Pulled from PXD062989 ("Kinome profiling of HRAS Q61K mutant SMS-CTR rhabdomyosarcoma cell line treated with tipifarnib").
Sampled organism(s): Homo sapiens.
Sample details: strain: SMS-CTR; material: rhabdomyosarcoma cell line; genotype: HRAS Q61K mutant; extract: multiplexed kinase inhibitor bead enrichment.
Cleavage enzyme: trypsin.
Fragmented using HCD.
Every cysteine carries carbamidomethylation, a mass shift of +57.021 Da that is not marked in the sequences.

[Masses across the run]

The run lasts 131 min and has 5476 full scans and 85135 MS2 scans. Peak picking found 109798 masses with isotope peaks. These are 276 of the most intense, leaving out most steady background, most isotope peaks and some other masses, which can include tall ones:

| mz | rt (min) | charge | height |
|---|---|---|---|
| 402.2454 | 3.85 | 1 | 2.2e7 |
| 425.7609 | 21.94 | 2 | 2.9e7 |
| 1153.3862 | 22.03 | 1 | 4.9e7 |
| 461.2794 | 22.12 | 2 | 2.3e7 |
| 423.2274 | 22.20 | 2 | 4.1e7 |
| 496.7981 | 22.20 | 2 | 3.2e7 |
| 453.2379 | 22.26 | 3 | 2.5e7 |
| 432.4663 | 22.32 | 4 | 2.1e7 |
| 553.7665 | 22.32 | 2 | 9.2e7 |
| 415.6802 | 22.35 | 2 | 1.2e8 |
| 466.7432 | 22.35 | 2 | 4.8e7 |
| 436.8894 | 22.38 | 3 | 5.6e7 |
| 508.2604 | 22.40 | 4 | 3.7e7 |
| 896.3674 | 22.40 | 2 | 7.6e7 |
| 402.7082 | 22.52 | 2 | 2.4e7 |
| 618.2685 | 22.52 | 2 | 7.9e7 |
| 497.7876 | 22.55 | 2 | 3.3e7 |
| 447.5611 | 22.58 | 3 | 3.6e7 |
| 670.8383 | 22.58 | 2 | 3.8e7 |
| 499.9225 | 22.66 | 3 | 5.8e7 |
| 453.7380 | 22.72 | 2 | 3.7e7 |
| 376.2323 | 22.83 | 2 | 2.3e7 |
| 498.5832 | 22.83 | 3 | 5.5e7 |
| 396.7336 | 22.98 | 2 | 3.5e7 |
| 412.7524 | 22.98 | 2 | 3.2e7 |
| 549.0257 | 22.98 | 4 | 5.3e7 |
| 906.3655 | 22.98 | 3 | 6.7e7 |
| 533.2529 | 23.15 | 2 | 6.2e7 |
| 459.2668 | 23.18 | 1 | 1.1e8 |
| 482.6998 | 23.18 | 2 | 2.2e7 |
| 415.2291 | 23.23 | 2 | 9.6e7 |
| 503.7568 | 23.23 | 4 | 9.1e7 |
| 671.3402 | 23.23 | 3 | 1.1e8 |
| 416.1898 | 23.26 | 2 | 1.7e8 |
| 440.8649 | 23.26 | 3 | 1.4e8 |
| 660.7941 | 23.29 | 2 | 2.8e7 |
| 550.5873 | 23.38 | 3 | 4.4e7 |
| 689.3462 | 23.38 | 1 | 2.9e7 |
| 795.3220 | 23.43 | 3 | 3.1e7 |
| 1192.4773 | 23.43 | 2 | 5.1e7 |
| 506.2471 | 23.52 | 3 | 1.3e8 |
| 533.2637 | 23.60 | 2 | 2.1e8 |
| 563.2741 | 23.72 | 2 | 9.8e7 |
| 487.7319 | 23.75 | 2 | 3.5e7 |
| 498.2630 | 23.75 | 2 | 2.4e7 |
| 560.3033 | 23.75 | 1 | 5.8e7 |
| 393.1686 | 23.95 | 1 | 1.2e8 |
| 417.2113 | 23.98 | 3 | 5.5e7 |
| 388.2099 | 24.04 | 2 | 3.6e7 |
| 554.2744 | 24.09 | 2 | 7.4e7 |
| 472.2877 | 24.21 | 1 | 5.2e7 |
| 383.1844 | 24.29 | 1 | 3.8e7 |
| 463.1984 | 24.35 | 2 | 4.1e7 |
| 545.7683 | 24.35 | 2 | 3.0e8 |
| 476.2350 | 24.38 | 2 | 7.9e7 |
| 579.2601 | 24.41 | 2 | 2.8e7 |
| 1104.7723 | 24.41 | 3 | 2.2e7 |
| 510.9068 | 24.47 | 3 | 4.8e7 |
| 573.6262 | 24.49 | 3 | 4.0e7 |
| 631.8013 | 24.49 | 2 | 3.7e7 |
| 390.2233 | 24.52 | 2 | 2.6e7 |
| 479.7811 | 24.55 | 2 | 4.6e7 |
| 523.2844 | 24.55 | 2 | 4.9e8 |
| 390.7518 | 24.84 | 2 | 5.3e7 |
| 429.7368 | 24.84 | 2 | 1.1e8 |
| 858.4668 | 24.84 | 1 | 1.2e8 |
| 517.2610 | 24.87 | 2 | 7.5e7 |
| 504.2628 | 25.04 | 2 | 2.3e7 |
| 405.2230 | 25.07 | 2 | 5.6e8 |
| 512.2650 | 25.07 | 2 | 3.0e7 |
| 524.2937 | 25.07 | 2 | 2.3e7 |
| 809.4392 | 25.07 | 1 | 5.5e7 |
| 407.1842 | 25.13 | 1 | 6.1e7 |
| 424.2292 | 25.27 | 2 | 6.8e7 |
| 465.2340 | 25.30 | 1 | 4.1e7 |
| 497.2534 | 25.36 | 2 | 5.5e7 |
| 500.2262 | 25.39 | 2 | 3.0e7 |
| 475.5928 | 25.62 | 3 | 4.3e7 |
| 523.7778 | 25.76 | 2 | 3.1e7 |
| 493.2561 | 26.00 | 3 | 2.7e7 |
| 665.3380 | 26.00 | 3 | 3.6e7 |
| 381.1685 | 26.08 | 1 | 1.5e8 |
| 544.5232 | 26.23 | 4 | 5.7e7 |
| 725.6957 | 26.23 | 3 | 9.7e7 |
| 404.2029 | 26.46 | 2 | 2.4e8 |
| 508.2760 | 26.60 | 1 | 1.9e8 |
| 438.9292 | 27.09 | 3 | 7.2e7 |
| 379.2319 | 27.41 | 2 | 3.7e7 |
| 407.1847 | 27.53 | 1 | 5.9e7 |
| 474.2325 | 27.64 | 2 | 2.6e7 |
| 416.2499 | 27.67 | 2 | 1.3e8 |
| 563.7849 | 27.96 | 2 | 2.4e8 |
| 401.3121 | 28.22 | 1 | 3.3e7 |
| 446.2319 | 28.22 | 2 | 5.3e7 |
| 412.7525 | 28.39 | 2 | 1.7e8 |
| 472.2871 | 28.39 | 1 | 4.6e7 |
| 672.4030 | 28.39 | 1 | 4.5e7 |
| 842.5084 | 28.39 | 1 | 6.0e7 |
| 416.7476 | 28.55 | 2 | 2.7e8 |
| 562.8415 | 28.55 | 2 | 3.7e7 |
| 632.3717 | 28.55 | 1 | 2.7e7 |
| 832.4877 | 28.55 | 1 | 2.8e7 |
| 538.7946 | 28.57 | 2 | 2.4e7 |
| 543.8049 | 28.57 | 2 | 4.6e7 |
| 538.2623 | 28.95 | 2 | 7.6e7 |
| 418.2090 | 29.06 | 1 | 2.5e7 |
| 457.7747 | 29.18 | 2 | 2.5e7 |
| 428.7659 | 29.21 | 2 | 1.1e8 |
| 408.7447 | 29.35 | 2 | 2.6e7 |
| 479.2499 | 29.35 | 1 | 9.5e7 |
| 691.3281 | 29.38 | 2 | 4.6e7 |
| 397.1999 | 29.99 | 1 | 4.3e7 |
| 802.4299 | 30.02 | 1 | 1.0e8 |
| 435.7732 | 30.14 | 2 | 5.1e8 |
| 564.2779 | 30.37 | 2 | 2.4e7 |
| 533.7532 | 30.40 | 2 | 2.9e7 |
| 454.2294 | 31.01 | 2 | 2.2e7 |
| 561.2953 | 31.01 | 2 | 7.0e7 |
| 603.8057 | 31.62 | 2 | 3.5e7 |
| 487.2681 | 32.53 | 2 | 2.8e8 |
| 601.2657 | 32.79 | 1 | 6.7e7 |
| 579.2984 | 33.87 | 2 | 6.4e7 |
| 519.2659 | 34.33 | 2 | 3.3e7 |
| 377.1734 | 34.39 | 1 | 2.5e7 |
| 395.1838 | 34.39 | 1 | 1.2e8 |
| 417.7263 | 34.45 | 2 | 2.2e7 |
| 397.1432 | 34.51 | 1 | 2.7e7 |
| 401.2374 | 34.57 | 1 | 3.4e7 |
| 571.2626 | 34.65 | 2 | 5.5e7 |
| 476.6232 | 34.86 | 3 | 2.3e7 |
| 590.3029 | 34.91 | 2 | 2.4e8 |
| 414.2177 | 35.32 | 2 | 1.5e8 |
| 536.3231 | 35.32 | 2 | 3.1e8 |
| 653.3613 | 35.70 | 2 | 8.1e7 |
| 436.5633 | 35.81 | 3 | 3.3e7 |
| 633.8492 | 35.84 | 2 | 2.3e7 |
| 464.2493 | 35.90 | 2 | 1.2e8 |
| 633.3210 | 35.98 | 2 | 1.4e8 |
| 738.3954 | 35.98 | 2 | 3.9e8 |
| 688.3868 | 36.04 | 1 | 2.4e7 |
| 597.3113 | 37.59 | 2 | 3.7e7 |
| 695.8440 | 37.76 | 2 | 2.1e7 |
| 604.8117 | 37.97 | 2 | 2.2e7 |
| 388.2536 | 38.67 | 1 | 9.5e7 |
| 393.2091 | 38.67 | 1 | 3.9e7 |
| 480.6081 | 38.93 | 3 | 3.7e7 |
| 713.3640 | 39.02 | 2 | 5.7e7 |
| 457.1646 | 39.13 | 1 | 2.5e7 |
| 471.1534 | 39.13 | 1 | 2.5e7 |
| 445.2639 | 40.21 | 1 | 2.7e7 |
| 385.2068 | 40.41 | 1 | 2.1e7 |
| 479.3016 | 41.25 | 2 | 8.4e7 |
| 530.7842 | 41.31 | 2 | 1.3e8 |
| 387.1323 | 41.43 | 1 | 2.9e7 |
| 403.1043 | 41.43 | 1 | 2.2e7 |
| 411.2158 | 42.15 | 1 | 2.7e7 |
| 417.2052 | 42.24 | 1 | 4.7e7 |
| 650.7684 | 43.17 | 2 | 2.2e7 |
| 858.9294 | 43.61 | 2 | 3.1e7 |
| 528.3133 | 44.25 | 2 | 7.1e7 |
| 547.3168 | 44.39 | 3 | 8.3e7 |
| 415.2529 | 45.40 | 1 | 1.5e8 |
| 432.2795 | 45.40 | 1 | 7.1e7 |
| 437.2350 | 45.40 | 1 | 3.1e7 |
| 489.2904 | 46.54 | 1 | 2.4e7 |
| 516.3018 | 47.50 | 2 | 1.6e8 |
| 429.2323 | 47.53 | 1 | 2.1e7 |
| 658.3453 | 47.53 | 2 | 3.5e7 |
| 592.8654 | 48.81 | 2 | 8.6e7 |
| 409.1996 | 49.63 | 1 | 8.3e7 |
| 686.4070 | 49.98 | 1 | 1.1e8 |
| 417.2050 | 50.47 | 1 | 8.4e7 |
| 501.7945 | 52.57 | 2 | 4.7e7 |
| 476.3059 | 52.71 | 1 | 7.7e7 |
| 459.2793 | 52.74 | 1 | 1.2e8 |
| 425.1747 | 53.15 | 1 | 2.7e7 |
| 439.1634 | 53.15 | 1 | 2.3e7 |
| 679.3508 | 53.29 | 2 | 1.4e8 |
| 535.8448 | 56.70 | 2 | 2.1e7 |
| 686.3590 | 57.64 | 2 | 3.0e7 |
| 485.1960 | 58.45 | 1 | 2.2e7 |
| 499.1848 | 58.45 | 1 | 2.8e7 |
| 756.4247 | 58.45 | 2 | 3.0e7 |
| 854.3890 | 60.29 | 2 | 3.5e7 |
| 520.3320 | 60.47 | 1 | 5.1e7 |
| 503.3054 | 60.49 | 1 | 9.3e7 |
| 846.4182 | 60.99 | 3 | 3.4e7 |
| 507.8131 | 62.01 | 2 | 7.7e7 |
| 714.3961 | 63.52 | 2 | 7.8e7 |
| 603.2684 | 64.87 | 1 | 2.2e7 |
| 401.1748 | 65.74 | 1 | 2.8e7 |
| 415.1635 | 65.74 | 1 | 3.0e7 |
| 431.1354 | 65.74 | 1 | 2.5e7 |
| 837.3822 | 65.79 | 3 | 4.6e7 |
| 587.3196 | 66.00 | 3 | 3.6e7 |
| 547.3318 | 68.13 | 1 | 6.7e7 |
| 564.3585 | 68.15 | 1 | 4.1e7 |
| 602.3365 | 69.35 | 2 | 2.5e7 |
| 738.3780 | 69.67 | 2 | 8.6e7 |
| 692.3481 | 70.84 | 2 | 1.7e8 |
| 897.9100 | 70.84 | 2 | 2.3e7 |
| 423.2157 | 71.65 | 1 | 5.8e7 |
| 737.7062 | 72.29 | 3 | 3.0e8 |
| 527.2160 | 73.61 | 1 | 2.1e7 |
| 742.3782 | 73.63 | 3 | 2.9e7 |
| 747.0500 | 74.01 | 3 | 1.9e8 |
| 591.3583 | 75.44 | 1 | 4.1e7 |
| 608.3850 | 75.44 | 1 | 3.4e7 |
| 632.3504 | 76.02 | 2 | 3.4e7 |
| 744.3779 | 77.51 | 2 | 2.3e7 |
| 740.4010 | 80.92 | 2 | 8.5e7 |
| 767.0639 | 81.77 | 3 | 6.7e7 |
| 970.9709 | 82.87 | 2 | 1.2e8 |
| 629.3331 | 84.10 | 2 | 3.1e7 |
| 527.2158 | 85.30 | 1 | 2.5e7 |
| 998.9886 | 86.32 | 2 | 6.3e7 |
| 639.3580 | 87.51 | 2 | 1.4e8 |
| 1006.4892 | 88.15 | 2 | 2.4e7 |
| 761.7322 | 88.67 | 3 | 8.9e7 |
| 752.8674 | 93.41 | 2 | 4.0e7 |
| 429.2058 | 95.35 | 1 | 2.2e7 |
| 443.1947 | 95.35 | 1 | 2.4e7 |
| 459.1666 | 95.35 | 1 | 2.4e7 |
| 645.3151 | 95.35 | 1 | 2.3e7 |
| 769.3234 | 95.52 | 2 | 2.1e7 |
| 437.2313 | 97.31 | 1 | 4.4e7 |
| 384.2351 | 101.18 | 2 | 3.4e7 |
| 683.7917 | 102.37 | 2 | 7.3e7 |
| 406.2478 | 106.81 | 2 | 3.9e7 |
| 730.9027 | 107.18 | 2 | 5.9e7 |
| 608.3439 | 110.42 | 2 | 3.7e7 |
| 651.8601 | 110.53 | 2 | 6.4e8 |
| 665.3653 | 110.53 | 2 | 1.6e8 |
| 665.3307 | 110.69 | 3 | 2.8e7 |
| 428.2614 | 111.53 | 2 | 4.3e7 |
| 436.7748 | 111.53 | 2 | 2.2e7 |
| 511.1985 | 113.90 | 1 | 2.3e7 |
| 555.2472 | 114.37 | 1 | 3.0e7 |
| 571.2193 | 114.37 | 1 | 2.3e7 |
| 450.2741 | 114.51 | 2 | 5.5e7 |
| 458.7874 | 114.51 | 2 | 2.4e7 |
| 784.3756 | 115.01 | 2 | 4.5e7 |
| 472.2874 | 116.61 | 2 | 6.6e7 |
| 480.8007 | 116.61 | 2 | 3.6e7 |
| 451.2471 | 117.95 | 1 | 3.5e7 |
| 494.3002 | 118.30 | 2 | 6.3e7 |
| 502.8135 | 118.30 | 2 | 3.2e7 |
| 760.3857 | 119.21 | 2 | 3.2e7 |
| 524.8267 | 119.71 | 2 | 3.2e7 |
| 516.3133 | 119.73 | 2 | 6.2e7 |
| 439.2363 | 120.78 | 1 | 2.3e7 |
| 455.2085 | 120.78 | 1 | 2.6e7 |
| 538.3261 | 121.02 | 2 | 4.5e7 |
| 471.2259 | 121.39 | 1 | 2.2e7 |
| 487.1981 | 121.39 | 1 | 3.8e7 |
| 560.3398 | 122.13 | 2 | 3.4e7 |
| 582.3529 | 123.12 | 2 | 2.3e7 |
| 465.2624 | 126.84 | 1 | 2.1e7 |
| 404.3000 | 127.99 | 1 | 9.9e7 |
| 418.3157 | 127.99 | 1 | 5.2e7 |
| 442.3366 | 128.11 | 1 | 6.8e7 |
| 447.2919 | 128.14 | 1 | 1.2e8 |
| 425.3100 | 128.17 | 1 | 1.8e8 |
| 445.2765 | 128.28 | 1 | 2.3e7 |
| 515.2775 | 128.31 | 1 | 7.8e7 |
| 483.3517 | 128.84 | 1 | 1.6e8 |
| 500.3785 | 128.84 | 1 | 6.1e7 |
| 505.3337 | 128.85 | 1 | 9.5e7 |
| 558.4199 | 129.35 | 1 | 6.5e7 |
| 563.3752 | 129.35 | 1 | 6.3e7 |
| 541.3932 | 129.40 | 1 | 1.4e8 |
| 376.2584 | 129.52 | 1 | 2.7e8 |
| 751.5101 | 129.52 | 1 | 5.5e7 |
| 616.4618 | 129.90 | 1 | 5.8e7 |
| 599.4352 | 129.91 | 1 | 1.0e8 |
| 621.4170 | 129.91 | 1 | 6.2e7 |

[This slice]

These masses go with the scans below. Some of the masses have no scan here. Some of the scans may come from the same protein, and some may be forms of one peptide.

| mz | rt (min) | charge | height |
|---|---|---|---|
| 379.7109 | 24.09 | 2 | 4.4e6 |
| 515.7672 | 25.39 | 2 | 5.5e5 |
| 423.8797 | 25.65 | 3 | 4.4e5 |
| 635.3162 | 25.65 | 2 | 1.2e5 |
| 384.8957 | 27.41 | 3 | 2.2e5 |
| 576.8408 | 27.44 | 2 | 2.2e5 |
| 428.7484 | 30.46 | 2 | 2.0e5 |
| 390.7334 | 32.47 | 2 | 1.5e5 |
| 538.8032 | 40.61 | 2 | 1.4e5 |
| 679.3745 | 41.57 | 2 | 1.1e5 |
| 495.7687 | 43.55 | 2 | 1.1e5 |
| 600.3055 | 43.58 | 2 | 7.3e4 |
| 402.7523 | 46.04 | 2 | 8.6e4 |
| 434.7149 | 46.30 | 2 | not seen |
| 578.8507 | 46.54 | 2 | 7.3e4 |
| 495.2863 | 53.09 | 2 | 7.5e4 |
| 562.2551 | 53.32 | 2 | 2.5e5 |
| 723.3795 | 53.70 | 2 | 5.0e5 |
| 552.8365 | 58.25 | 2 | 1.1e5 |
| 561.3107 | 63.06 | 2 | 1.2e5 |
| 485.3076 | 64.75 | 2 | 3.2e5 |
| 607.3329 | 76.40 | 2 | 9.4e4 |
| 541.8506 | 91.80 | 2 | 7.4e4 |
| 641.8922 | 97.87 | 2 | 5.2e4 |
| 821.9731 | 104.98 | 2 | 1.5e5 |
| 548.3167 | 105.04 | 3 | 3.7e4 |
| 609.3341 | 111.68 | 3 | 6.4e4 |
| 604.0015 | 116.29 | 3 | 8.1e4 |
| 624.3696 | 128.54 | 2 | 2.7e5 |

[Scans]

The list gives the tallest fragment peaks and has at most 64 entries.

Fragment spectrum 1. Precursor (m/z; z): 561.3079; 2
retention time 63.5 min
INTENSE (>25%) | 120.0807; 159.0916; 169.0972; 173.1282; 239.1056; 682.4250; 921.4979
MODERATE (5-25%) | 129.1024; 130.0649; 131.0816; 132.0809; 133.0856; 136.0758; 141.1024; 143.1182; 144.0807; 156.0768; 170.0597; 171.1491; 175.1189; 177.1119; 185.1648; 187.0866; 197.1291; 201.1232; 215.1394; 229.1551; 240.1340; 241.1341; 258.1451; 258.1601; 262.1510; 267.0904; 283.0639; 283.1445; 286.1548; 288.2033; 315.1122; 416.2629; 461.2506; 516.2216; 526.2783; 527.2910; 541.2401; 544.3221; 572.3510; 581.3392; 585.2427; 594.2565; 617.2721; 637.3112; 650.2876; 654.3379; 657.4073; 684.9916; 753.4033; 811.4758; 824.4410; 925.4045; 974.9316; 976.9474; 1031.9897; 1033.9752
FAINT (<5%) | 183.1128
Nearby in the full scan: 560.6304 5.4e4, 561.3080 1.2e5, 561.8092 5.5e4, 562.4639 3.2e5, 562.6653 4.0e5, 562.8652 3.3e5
Top hit: TVPAVQGFFR
Certainty: confident, 99%
Ions assigned: imm F (120.0807) | a2 (173.1282) | y1 (175.1189) | b2-H2O (183.1128) | b2 (201.1232) | y8^2 (461.2506) | y4 (526.2783) | y5-NH3 (637.3112) | y5 (654.3379) | y6 (753.4033) | y7 (824.4410) | y8 (921.4979)

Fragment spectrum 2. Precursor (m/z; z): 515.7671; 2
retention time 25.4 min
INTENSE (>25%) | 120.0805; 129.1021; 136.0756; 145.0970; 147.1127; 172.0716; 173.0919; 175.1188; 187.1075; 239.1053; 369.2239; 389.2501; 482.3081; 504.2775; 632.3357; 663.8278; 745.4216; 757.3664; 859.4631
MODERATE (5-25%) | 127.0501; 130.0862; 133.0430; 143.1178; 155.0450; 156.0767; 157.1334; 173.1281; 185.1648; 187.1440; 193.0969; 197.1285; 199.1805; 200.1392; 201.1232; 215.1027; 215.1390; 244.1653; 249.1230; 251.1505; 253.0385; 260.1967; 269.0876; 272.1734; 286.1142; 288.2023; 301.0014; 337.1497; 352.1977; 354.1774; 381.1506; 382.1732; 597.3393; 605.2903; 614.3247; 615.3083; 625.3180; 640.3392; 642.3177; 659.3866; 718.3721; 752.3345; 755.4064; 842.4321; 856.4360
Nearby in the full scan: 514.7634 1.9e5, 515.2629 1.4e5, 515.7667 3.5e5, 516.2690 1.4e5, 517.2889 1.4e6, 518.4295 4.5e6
Top hit: GNNLQDTLR
Certainty: confident, 99%
Ions assigned: b2-NH3 (155.0450) | b2 (172.0716) | y1 (175.1188) | b3-NH3 (269.0876) | b3 (286.1142) | y2 (288.2023) | b4-NH3 (382.1732) | y3 (389.2501) | y4 (504.2775) | y5-H2O (614.3247) | y5-NH3 (615.3083) | y5 (632.3357) | y6 (745.4216) | y7-NH3 (842.4321) | y7 (859.4631)
Apparently also in the isolation window: TAVCDIPPR, charge 2, m/z 514.76; its peaks: b2 (173.0919) | y2 (272.1734) | y3 (369.2239) | y4 (482.3081) | y5 (597.3393) | y6 (757.3664) | y7 (856.4360)

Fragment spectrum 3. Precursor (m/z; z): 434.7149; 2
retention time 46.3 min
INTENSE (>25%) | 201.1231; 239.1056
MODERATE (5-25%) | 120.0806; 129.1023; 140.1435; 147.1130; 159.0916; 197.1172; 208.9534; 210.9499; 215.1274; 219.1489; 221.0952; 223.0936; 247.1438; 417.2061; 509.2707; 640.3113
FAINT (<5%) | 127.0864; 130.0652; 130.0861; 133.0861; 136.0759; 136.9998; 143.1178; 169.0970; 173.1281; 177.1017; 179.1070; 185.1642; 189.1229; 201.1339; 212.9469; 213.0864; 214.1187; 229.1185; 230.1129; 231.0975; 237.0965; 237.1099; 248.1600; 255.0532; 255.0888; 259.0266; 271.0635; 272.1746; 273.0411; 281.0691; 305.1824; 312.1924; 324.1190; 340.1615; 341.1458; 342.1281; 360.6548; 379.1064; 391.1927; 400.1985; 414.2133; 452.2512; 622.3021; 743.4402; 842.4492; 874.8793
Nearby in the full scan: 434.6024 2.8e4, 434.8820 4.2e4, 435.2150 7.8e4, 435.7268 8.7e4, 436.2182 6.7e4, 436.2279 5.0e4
Top hit: DLMGFGTK
Certainty: fairly confident, 95%
Ions assigned: imm F (120.0806) | y1-H2O (129.1023) | y1-NH3 (130.0861) | y1 (147.1130) | a2 (201.1231) | b2 (229.1185) | y2 (248.1600) | y3 (305.1824) | y4 (452.2512) | y5 (509.2707) | y6-H2O (622.3021) | y6 (640.3113)

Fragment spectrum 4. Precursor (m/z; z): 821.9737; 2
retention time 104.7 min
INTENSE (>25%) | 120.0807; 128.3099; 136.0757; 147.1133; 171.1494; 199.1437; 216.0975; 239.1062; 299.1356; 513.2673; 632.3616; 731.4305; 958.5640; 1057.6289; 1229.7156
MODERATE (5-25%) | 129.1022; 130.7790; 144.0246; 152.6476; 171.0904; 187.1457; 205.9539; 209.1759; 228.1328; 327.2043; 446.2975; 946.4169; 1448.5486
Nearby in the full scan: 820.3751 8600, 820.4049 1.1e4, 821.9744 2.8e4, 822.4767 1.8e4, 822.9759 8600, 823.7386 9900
Top hit: VVSQTAVQVVADVLSK
Certainty: confident, 99%
Ions assigned: y1-H2O (129.1022) | y1 (147.1133) | a2 (171.1494) | b2 (199.1437) | SQ internal (216.0975) | VQ internal (228.1328) | VQV internal (327.2043) | y4 (446.2975) | y6 (632.3616) | y7 (731.4305) | y9 (958.5640) | y10 (1057.6289) | y12 (1229.7156)

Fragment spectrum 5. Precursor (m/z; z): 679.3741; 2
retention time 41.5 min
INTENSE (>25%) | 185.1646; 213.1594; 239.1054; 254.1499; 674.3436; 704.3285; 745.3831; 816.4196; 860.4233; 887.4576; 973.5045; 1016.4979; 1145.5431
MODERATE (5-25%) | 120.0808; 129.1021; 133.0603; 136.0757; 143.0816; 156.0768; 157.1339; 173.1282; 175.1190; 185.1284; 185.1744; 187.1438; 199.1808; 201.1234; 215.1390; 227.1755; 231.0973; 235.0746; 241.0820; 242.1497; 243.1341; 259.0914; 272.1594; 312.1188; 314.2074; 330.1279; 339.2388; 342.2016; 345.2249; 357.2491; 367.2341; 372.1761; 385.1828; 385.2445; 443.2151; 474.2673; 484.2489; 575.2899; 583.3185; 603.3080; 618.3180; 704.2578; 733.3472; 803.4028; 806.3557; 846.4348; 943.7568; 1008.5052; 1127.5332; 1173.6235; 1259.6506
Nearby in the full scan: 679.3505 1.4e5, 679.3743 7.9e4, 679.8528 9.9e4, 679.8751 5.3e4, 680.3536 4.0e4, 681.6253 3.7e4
Top hit: IASLIGVEGGNATR
Certainty: confident, 99%
Ions assigned: a2 (157.1339) | y1 (175.1190) | b2 (185.1284) | b3-H2O (254.1499) | b3 (272.1594) | SLI internal (314.2074) | a4 (357.2491) | b4-H2O (367.2341) | b4 (385.2445) | y6 (575.2899) | y7 (704.3285) | y8 (803.4028) | y9 (860.4233) | y10 (973.5045) | y12 (1173.6235)

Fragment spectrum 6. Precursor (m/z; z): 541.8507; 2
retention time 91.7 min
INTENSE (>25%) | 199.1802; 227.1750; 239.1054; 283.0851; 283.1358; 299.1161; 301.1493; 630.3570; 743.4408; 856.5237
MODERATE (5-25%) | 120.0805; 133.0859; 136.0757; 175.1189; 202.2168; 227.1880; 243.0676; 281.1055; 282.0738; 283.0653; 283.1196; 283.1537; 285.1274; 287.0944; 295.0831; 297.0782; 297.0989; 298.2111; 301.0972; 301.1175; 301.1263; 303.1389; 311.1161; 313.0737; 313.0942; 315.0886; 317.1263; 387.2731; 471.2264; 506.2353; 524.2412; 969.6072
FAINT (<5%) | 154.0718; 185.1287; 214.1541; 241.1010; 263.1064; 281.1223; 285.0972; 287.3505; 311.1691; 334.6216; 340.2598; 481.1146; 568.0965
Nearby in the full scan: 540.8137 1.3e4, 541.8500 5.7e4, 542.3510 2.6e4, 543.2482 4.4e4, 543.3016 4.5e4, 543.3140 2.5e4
Top hit: LLILNELVR
Certainty: confident, 99%
Ions assigned: y1 (175.1189) | a2 (199.1802) | b2 (227.1750) | b3 (340.2598) | y3 (387.2731) | y5 (630.3570) | y6 (743.4408) | y7 (856.5237) | y8 (969.6072)

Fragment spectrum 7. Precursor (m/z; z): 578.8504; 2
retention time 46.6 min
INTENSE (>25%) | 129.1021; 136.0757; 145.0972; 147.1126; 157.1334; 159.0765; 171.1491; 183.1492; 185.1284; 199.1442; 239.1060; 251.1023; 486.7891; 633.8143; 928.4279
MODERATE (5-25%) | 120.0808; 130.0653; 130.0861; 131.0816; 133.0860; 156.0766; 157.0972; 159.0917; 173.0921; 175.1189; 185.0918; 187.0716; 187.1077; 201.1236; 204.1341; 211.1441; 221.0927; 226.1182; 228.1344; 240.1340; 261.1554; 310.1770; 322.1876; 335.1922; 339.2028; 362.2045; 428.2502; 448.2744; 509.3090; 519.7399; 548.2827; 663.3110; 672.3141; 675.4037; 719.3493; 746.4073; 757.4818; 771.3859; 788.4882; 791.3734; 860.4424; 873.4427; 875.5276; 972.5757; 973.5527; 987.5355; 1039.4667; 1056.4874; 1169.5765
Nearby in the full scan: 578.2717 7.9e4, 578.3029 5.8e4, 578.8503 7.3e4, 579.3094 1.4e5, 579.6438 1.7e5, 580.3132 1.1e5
Top hit: IAPSLQVITSK
Certainty: confident, 99%
Ions assigned: y1-H2O (129.1021) | y1-NH3 (130.0861) | y1 (147.1126) | a2 (157.1334) | b2 (185.1284) | y3 (335.1922) | SLQV internal (428.2502) | y4 (448.2744) | y9^2 (486.7891) | y6 (675.4037) | y7 (788.4882) | y8 (875.5276) | y9 (972.5757)

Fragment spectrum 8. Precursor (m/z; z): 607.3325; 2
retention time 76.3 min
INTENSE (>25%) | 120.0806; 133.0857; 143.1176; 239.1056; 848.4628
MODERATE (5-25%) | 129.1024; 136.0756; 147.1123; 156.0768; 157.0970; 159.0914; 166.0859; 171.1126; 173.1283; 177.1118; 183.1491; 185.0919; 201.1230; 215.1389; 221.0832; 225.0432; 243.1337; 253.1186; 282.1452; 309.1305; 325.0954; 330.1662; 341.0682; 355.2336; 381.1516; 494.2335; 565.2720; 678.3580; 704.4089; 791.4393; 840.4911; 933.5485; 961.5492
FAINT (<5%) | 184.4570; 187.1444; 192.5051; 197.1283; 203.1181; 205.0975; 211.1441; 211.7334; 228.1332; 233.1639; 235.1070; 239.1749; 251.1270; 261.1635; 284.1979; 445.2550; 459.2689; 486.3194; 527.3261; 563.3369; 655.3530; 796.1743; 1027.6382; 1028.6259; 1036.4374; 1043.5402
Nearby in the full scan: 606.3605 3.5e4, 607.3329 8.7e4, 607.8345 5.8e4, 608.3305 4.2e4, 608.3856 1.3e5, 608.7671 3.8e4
Top hit: AVLALHQDLFS
Certainty: confident, 98%
Ions assigned: imm F (120.0806) | a2 (143.1176) | b2 (171.1126) | y2-H2O (235.1070) | y2 (253.1186) | b3 (284.1979) | b4 (355.2336) | HQD internal (381.1516) | LHQD internal (494.2335) | b8 (848.4628) | a9 (933.5485) | b9 (961.5492)

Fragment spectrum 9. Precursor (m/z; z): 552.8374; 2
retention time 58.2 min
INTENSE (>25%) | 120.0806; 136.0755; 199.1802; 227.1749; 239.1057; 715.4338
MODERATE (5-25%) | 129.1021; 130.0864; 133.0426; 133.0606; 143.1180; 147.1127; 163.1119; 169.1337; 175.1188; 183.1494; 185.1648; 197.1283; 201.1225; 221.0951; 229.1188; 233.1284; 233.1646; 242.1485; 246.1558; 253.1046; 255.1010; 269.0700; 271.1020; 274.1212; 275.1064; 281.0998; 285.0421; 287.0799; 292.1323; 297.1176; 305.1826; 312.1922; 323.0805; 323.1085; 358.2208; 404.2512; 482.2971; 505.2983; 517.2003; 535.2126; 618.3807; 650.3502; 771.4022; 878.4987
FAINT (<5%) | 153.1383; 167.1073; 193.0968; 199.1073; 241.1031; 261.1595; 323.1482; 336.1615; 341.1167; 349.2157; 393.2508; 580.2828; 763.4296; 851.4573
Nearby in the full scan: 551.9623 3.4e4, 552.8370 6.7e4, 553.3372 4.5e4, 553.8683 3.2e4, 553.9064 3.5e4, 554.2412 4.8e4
Top hit: LIYPLTVASK
Certainty: confident, 99%
Ions assigned: y1-H2O (129.1021) | y1-NH3 (130.0864) | imm Y (136.0755) | y1 (147.1127) | a2 (199.1802) | b2 (227.1749) | y3 (305.1826) | PLT internal (312.1922) | y7-H2O^2 (349.2157) | y7^2 (358.2208) | y4 (404.2512) | PLTVA internal (482.2971) | y5 (505.2983) | y6 (618.3807) | y7 (715.4338) | y8 (878.4987)

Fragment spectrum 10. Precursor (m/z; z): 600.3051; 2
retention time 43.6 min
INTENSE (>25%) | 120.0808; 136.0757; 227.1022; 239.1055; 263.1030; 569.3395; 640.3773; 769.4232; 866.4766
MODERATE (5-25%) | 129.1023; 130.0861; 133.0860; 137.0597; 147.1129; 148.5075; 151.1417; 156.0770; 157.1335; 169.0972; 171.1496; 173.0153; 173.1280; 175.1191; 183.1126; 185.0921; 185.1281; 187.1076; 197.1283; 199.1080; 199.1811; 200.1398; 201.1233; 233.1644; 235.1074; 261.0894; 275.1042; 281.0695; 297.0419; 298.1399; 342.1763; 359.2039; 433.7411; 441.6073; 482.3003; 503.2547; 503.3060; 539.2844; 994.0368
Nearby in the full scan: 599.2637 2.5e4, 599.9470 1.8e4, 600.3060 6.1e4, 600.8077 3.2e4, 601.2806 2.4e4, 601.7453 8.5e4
Top hit: FDAPEAPLPSR
Certainty: confident, 99%
Ions assigned: imm F (120.0808) | AP internal (169.0972) | y1 (175.1191) | PS internal (185.0921) | PE-CO internal (199.1080) | PE internal (227.1022) | a2 (235.1074) | b2 (263.1030) | APE internal (298.1399) | y3-NH3 (342.1763) | y3 (359.2039) | y8^2 (433.7411) | y5 (569.3395) | y6 (640.3773) | y7 (769.4232) | y8 (866.4766)

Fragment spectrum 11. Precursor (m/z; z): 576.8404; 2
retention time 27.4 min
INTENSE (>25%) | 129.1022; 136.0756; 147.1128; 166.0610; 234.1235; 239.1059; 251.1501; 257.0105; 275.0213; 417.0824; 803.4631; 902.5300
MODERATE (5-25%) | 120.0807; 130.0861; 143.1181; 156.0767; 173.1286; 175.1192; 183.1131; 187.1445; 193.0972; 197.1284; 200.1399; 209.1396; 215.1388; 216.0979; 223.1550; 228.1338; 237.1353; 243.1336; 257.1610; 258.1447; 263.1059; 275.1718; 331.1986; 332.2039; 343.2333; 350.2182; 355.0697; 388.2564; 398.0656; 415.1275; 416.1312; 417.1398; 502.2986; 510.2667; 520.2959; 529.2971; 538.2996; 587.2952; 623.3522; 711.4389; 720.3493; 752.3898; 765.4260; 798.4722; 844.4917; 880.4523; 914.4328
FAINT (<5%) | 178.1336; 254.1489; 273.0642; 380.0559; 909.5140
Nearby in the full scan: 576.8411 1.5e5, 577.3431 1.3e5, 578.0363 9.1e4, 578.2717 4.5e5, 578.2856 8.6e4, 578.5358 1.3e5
Top hit: LHVSTINLQK
Certainty: confident, 99%
Ions assigned: y1-H2O (129.1022) | y1-NH3 (130.0861) | y1 (147.1128) | a2 (223.1550) | b2 (251.1501) | y2-H2O (257.1610) | y2-NH3 (258.1447) | y2 (275.1718) | b3 (350.2182) | y3 (388.2564) | y4 (502.2986) | y9^2 (520.2959) | b5 (538.2996) | b7 (765.4260) | y7 (803.4631) | y8 (902.5300)

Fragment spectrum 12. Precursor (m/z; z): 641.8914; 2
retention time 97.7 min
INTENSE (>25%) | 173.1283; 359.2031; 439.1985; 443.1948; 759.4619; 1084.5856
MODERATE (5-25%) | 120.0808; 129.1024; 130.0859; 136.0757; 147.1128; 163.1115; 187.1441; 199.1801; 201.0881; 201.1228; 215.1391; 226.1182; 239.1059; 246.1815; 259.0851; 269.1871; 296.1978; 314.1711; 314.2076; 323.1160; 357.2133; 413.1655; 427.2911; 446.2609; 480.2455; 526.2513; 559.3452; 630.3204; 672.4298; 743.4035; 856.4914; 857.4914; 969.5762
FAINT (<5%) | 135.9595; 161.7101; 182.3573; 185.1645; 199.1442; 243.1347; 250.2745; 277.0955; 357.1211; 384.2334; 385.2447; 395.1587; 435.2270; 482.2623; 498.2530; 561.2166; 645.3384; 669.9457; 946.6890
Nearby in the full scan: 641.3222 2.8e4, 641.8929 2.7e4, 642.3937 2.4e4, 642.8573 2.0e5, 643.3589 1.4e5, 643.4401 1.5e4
Top hit: TLVLLLGVDPSR
Certainty: confident, 99%
Ions assigned: a2 (187.1441) | b2 (215.1391) | b3-H2O (296.1978) | b3 (314.2076) | y3 (359.2031) | b4 (427.2911) | y6 (630.3204) | y7 (743.4035) | y8 (856.4914) | y9 (969.5762)

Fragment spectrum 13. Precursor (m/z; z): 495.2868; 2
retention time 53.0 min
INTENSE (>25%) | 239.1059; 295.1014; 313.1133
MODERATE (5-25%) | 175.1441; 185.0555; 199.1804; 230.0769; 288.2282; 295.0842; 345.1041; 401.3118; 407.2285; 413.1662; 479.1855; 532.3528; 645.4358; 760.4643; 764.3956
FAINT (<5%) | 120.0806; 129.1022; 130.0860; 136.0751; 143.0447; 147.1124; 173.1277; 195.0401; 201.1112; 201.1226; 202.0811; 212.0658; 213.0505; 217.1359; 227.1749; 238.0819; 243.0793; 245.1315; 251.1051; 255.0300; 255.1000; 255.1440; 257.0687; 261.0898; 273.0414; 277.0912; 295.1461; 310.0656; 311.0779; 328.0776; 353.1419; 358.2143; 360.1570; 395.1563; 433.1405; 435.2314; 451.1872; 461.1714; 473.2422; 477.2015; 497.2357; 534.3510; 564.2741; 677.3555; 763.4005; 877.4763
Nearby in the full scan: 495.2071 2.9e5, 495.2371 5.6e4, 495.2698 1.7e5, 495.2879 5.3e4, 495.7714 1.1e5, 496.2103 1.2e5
Top hit: no reliable match

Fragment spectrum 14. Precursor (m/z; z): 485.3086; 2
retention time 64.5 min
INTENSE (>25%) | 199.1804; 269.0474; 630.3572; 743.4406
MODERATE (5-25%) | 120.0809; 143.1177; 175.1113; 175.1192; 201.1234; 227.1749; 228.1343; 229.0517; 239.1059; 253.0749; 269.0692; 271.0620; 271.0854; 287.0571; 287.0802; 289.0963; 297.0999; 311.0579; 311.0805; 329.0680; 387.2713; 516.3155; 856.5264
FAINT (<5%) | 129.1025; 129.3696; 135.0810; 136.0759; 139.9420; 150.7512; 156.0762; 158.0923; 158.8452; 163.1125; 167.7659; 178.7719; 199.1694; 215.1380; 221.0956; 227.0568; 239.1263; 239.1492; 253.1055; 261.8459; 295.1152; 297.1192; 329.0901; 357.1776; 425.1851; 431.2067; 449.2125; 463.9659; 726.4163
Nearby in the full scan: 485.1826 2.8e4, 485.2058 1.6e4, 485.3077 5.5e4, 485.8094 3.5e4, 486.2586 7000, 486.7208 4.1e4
Against scan 6, the neutral mass is about 113.08 Da lighter. Recurring here: that scan's b2, y1, y3, y5, y6 and y7.
Top hit: LILNELVR
Certainty: confident, 99%
Ions assigned: y1-NH3 (158.0923) | y1 (175.1192) | a2 (199.1804) | b2 (227.1749) | LN internal (228.1343) | LNE internal (357.1776) | y3 (387.2713) | y4 (516.3155) | y5 (630.3572) | y6-NH3 (726.4163) | y6 (743.4406) | y7 (856.5264)

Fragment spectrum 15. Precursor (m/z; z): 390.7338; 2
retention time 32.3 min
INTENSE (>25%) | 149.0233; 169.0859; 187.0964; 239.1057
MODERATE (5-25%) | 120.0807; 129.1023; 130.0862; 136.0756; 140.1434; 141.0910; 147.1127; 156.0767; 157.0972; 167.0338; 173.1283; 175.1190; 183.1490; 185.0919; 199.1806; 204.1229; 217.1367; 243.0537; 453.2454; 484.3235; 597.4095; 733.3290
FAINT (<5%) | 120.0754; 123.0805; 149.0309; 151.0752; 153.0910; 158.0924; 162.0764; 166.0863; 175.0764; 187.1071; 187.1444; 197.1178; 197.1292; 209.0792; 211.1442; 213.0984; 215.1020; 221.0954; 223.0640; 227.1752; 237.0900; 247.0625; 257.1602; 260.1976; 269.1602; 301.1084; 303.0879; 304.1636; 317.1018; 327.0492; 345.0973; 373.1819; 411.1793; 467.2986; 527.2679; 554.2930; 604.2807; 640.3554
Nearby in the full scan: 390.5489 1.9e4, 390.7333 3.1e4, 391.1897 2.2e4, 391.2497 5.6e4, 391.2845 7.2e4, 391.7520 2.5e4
Top hit: LLTPSIH
Certainty: doubtful, 35%
Ions assigned: y1 (156.0767) | a2 (199.1806) | b2 (227.1752) | y2 (269.1602) | y4 (453.2454) | y5 (554.2930)

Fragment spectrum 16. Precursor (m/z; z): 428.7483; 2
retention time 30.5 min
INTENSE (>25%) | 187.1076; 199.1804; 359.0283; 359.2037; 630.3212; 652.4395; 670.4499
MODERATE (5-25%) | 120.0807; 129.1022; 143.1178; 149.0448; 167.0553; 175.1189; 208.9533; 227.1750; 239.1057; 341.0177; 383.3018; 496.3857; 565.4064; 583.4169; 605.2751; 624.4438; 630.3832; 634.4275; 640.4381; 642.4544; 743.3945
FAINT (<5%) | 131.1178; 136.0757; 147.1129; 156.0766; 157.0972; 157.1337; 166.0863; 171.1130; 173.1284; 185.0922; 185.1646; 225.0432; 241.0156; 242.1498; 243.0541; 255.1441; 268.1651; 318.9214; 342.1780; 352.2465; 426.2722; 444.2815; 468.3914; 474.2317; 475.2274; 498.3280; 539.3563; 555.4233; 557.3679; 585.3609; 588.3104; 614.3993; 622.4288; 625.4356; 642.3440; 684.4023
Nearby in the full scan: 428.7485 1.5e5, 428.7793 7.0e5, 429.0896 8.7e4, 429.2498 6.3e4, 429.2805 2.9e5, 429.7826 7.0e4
Top hit: LLGVDPSR
Certainty: confident, 98%
Ions assigned: y1 (175.1189) | a2 (199.1804) | b2 (227.1750) | y3-NH3 (342.1780) | y3 (359.2037) | y4 (474.2317) | y6 (630.3212)

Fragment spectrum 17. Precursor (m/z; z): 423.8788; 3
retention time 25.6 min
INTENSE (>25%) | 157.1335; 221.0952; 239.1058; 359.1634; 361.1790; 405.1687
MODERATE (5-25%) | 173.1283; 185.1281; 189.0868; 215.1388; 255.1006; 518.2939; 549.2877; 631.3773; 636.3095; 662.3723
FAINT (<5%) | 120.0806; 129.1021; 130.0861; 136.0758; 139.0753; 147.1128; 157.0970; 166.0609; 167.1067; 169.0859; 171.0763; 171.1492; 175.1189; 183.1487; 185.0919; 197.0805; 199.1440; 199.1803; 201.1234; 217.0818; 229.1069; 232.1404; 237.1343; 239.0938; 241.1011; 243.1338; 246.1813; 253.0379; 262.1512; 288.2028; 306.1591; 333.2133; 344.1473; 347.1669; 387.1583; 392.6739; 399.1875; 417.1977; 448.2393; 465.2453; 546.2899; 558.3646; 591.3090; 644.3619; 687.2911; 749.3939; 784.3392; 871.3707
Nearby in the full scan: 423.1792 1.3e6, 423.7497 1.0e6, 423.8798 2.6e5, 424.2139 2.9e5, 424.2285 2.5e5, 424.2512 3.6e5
Top hit: SLVVSPHEDMR
Certainty: fairly confident, 90%
Ions assigned: a2 (173.1283) | y1 (175.1189) | b2 (201.1234) | y2 (306.1591) | y5^2 (344.1473) | y6^2 (392.6739) | y5 (687.2911) | y6 (784.3392) | y7 (871.3707)

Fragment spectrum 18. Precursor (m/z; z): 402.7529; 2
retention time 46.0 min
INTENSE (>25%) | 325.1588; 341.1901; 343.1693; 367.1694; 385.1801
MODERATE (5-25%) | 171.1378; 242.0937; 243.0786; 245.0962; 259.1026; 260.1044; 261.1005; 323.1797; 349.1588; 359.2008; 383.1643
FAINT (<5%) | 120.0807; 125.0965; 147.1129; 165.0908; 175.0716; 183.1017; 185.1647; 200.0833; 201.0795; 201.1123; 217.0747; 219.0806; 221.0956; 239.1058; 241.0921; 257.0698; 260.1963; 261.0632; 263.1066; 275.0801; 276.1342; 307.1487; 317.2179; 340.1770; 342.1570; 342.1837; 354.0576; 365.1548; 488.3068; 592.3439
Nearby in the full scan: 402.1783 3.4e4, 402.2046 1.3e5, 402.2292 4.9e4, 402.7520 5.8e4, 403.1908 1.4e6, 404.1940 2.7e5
Top hit: no reliable match

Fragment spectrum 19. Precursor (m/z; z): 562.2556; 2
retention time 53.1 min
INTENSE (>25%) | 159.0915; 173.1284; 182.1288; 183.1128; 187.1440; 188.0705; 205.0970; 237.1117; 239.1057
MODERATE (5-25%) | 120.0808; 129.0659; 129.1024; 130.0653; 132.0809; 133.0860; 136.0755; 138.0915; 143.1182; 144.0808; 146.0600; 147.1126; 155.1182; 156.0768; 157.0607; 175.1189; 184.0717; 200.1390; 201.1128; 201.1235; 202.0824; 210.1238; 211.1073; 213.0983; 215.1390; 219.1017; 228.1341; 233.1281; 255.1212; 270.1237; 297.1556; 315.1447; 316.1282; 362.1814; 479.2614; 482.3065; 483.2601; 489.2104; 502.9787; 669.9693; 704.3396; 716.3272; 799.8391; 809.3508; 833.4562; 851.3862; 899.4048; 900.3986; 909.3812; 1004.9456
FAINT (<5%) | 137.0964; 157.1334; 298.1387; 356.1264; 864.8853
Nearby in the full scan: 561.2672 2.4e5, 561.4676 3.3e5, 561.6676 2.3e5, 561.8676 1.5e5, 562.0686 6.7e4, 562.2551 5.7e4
Top hit: TLGSFEFEGH
Certainty: tentative, 55%
Ions assigned: imm F (120.0808) | y1 (156.0768) | a2 (187.1440) | y2 (213.0983) | b2 (215.1390) | y4 (489.2104) | y8 (909.3812)

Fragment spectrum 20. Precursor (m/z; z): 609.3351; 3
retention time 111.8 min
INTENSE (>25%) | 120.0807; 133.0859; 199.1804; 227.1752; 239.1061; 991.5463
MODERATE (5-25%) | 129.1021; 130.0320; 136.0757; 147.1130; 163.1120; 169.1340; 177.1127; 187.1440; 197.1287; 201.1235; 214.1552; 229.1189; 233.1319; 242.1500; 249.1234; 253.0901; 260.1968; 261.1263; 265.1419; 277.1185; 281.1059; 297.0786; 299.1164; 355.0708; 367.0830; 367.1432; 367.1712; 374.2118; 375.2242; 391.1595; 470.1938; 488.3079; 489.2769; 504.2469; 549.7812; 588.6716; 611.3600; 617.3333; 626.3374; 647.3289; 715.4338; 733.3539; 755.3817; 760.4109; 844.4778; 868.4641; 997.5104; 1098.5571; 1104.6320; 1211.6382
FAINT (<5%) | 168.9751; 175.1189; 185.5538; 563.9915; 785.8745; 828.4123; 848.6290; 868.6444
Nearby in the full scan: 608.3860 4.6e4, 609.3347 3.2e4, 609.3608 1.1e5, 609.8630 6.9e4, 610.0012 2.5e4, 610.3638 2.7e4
Top hit: M[Oxidation]LIQILTELEHSGIGR
Certainty: fairly confident, 90%
Ions assigned: y1 (175.1189) | b2-CH4SO (197.1287) | a2 (233.1319) | b2 (261.1263) | b3 (374.2118) | y5 (489.2769) | y10^2 (549.7812) | y6 (626.3374) | y7 (755.3817) | y8 (868.4641) | y9 (997.5104) | y10 (1098.5571) | y11 (1211.6382)

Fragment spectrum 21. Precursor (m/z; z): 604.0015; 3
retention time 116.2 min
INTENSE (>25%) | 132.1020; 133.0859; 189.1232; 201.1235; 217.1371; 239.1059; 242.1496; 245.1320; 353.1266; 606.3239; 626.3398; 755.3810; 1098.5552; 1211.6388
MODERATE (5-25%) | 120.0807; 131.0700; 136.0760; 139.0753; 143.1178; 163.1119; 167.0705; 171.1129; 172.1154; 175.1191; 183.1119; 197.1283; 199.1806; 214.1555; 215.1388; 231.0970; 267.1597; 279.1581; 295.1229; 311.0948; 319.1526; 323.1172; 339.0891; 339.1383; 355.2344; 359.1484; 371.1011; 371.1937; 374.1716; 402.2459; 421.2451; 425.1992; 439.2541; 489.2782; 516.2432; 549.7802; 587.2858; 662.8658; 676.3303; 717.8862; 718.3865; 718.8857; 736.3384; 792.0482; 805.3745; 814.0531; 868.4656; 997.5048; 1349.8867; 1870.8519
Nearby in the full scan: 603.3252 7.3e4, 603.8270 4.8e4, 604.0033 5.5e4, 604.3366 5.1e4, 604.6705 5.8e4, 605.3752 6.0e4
Relative to scan 20, the neutral mass is about 16.00 Da lighter. The peaks in common include scan 20's y5, y6, y7, y8, y9, y10, y10^2 and y11. Shifted by that mass: scan 20's b2 to 245.1320.
Top hit: MLIQILTELEHSGIGR
Certainty: confident, 99%
Ions assigned: y1 (175.1191) | a2 (217.1371) | b2 (245.1320) | LIQ internal (355.2344) | y4 (402.2459) | y5 (489.2782) | y10^2 (549.7802) | y11^2 (606.3239) | y6 (626.3398) | y12^2 (662.8658) | y13-H2O^2 (717.8862) | y13-NH3^2 (718.3865) | y13-NH3^2 iso1 (718.8857) | y7 (755.3810) | y8 (868.4656) | y9 (997.5048) | y10 (1098.5552) | y11 (1211.6388)

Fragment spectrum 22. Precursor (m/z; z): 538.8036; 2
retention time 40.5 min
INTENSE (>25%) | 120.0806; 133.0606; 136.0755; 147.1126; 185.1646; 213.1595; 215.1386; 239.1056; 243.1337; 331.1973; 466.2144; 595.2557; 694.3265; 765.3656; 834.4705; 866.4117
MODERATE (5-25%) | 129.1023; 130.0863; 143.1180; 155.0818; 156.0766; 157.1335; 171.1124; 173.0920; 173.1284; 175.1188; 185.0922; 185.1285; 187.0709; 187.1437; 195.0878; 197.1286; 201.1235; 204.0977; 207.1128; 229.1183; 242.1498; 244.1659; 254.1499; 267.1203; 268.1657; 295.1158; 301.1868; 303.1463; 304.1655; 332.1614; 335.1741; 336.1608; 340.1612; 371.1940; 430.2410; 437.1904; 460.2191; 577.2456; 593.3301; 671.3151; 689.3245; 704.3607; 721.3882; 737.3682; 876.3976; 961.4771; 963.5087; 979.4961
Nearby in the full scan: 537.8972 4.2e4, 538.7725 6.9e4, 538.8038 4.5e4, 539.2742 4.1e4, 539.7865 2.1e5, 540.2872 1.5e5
Top hit: LELQYVSPK
Certainty: confident, 99%
Ions assigned: y1-H2O (129.1023) | y1-NH3 (130.0863) | imm Y (136.0755) | y1 (147.1126) | a2 (215.1386) | b2 (243.1337) | y2 (244.1659) | y3 (331.1973) | ELQ internal (371.1940) | y5 (593.3301) | y6-NH3 (704.3607) | y6 (721.3882) | y7 (834.4705) | y8 (963.5087)

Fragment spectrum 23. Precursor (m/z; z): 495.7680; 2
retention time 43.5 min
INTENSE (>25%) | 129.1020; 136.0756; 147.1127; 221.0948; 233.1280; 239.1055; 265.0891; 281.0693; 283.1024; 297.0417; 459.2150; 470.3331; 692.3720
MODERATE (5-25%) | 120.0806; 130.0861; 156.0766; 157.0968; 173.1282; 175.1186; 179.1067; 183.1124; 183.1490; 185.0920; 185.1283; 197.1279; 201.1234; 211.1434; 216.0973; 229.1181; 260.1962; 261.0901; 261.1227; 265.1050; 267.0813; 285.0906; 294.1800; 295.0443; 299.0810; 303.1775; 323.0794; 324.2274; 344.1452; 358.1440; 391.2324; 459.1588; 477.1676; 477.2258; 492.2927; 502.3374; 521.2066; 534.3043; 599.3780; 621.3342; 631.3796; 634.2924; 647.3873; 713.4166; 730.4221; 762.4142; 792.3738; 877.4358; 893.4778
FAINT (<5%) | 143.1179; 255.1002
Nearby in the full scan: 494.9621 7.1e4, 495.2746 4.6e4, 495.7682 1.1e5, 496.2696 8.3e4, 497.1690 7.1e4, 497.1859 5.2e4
Top hit: PYMEPILK
Certainty: confident, 99%
Ions assigned: y1-H2O (129.1020) | y1-NH3 (130.0861) | imm Y (136.0756) | y1 (147.1127) | a2 (233.1280) | y2 (260.1962) | b2 (261.1227) | PIL internal (324.2274) | MEP internal (358.1440) | y4 (470.3331) | b4 (521.2066) | y5 (599.3780) | y6 (730.4221) | y7 (893.4778)

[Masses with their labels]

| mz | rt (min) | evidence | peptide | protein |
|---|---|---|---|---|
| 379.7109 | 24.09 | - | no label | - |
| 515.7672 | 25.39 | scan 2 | GNNLQDTLR | MTOR |
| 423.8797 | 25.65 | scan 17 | SLVVSPHEDMR | MTOR |
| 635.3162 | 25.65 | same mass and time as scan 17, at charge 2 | SLVVSPHEDMR | MTOR |
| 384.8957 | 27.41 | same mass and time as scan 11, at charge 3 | LHVSTINLQK | MTOR |
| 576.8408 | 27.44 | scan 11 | LHVSTINLQK | MTOR |
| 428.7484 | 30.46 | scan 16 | LLGVDPSR | MTOR |
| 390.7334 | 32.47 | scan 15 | LLTPSIH (only a guess) | MTOR, if the peptide is right |
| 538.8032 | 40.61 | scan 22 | LELQYVSPK | MTOR |
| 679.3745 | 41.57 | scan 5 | IASLIGVEGGNATR | MTOR |
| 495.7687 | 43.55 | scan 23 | PYMEPILK | MTOR |
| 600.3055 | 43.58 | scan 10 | FDAPEAPLPSR | MTOR |
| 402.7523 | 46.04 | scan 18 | no label | - |
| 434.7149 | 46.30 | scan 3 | DLMGFGTK | MTOR |
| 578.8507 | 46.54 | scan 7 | IAPSLQVITSK | MTOR |
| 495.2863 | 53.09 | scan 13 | no label | - |
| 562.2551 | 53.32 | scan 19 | TLGSFEFEGH (uncertain) | MTOR, if the peptide is right |
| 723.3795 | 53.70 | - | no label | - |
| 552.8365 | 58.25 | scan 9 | LIYPLTVASK | MTOR |
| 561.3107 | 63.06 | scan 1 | TVPAVQGFFR | MTOR |
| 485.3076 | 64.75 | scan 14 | LILNELVR | MTOR |
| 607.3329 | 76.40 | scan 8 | AVLALHQDLFS | MTOR |
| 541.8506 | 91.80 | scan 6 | LLILNELVR | MTOR |
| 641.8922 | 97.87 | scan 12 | TLVLLLGVDPSR | MTOR |
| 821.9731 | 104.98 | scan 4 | VVSQTAVQVVADVLSK | MTOR |
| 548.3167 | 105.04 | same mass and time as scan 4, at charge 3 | VVSQTAVQVVADVLSK | MTOR |
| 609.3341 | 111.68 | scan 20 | M[Oxidation]LIQILTELEHSGIGR | MTOR |
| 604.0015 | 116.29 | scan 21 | MLIQILTELEHSGIGR | MTOR |
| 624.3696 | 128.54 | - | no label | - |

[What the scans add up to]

- Scans 1, 2, 3, 4, 5, 6, 7, 8, 9, 10, 11, 12, 14, 16, 17, 20, 21, 22 and 23: 18 peptides of Serine/threonine-protein kinase mTOR (MTOR, P42345). These scans cover residues 90-103, 265-273, 302-309, 643-658, 733-748, 770-777, 1122-1132, 1258-1267, 1548-1558, 1641-1651, 1672-1683, 1881-1890, 1897-1905, 1972-1981, 2121-2129 and 2156-2166 of its 2549 residues. Scans 15 and 19 may belong here too.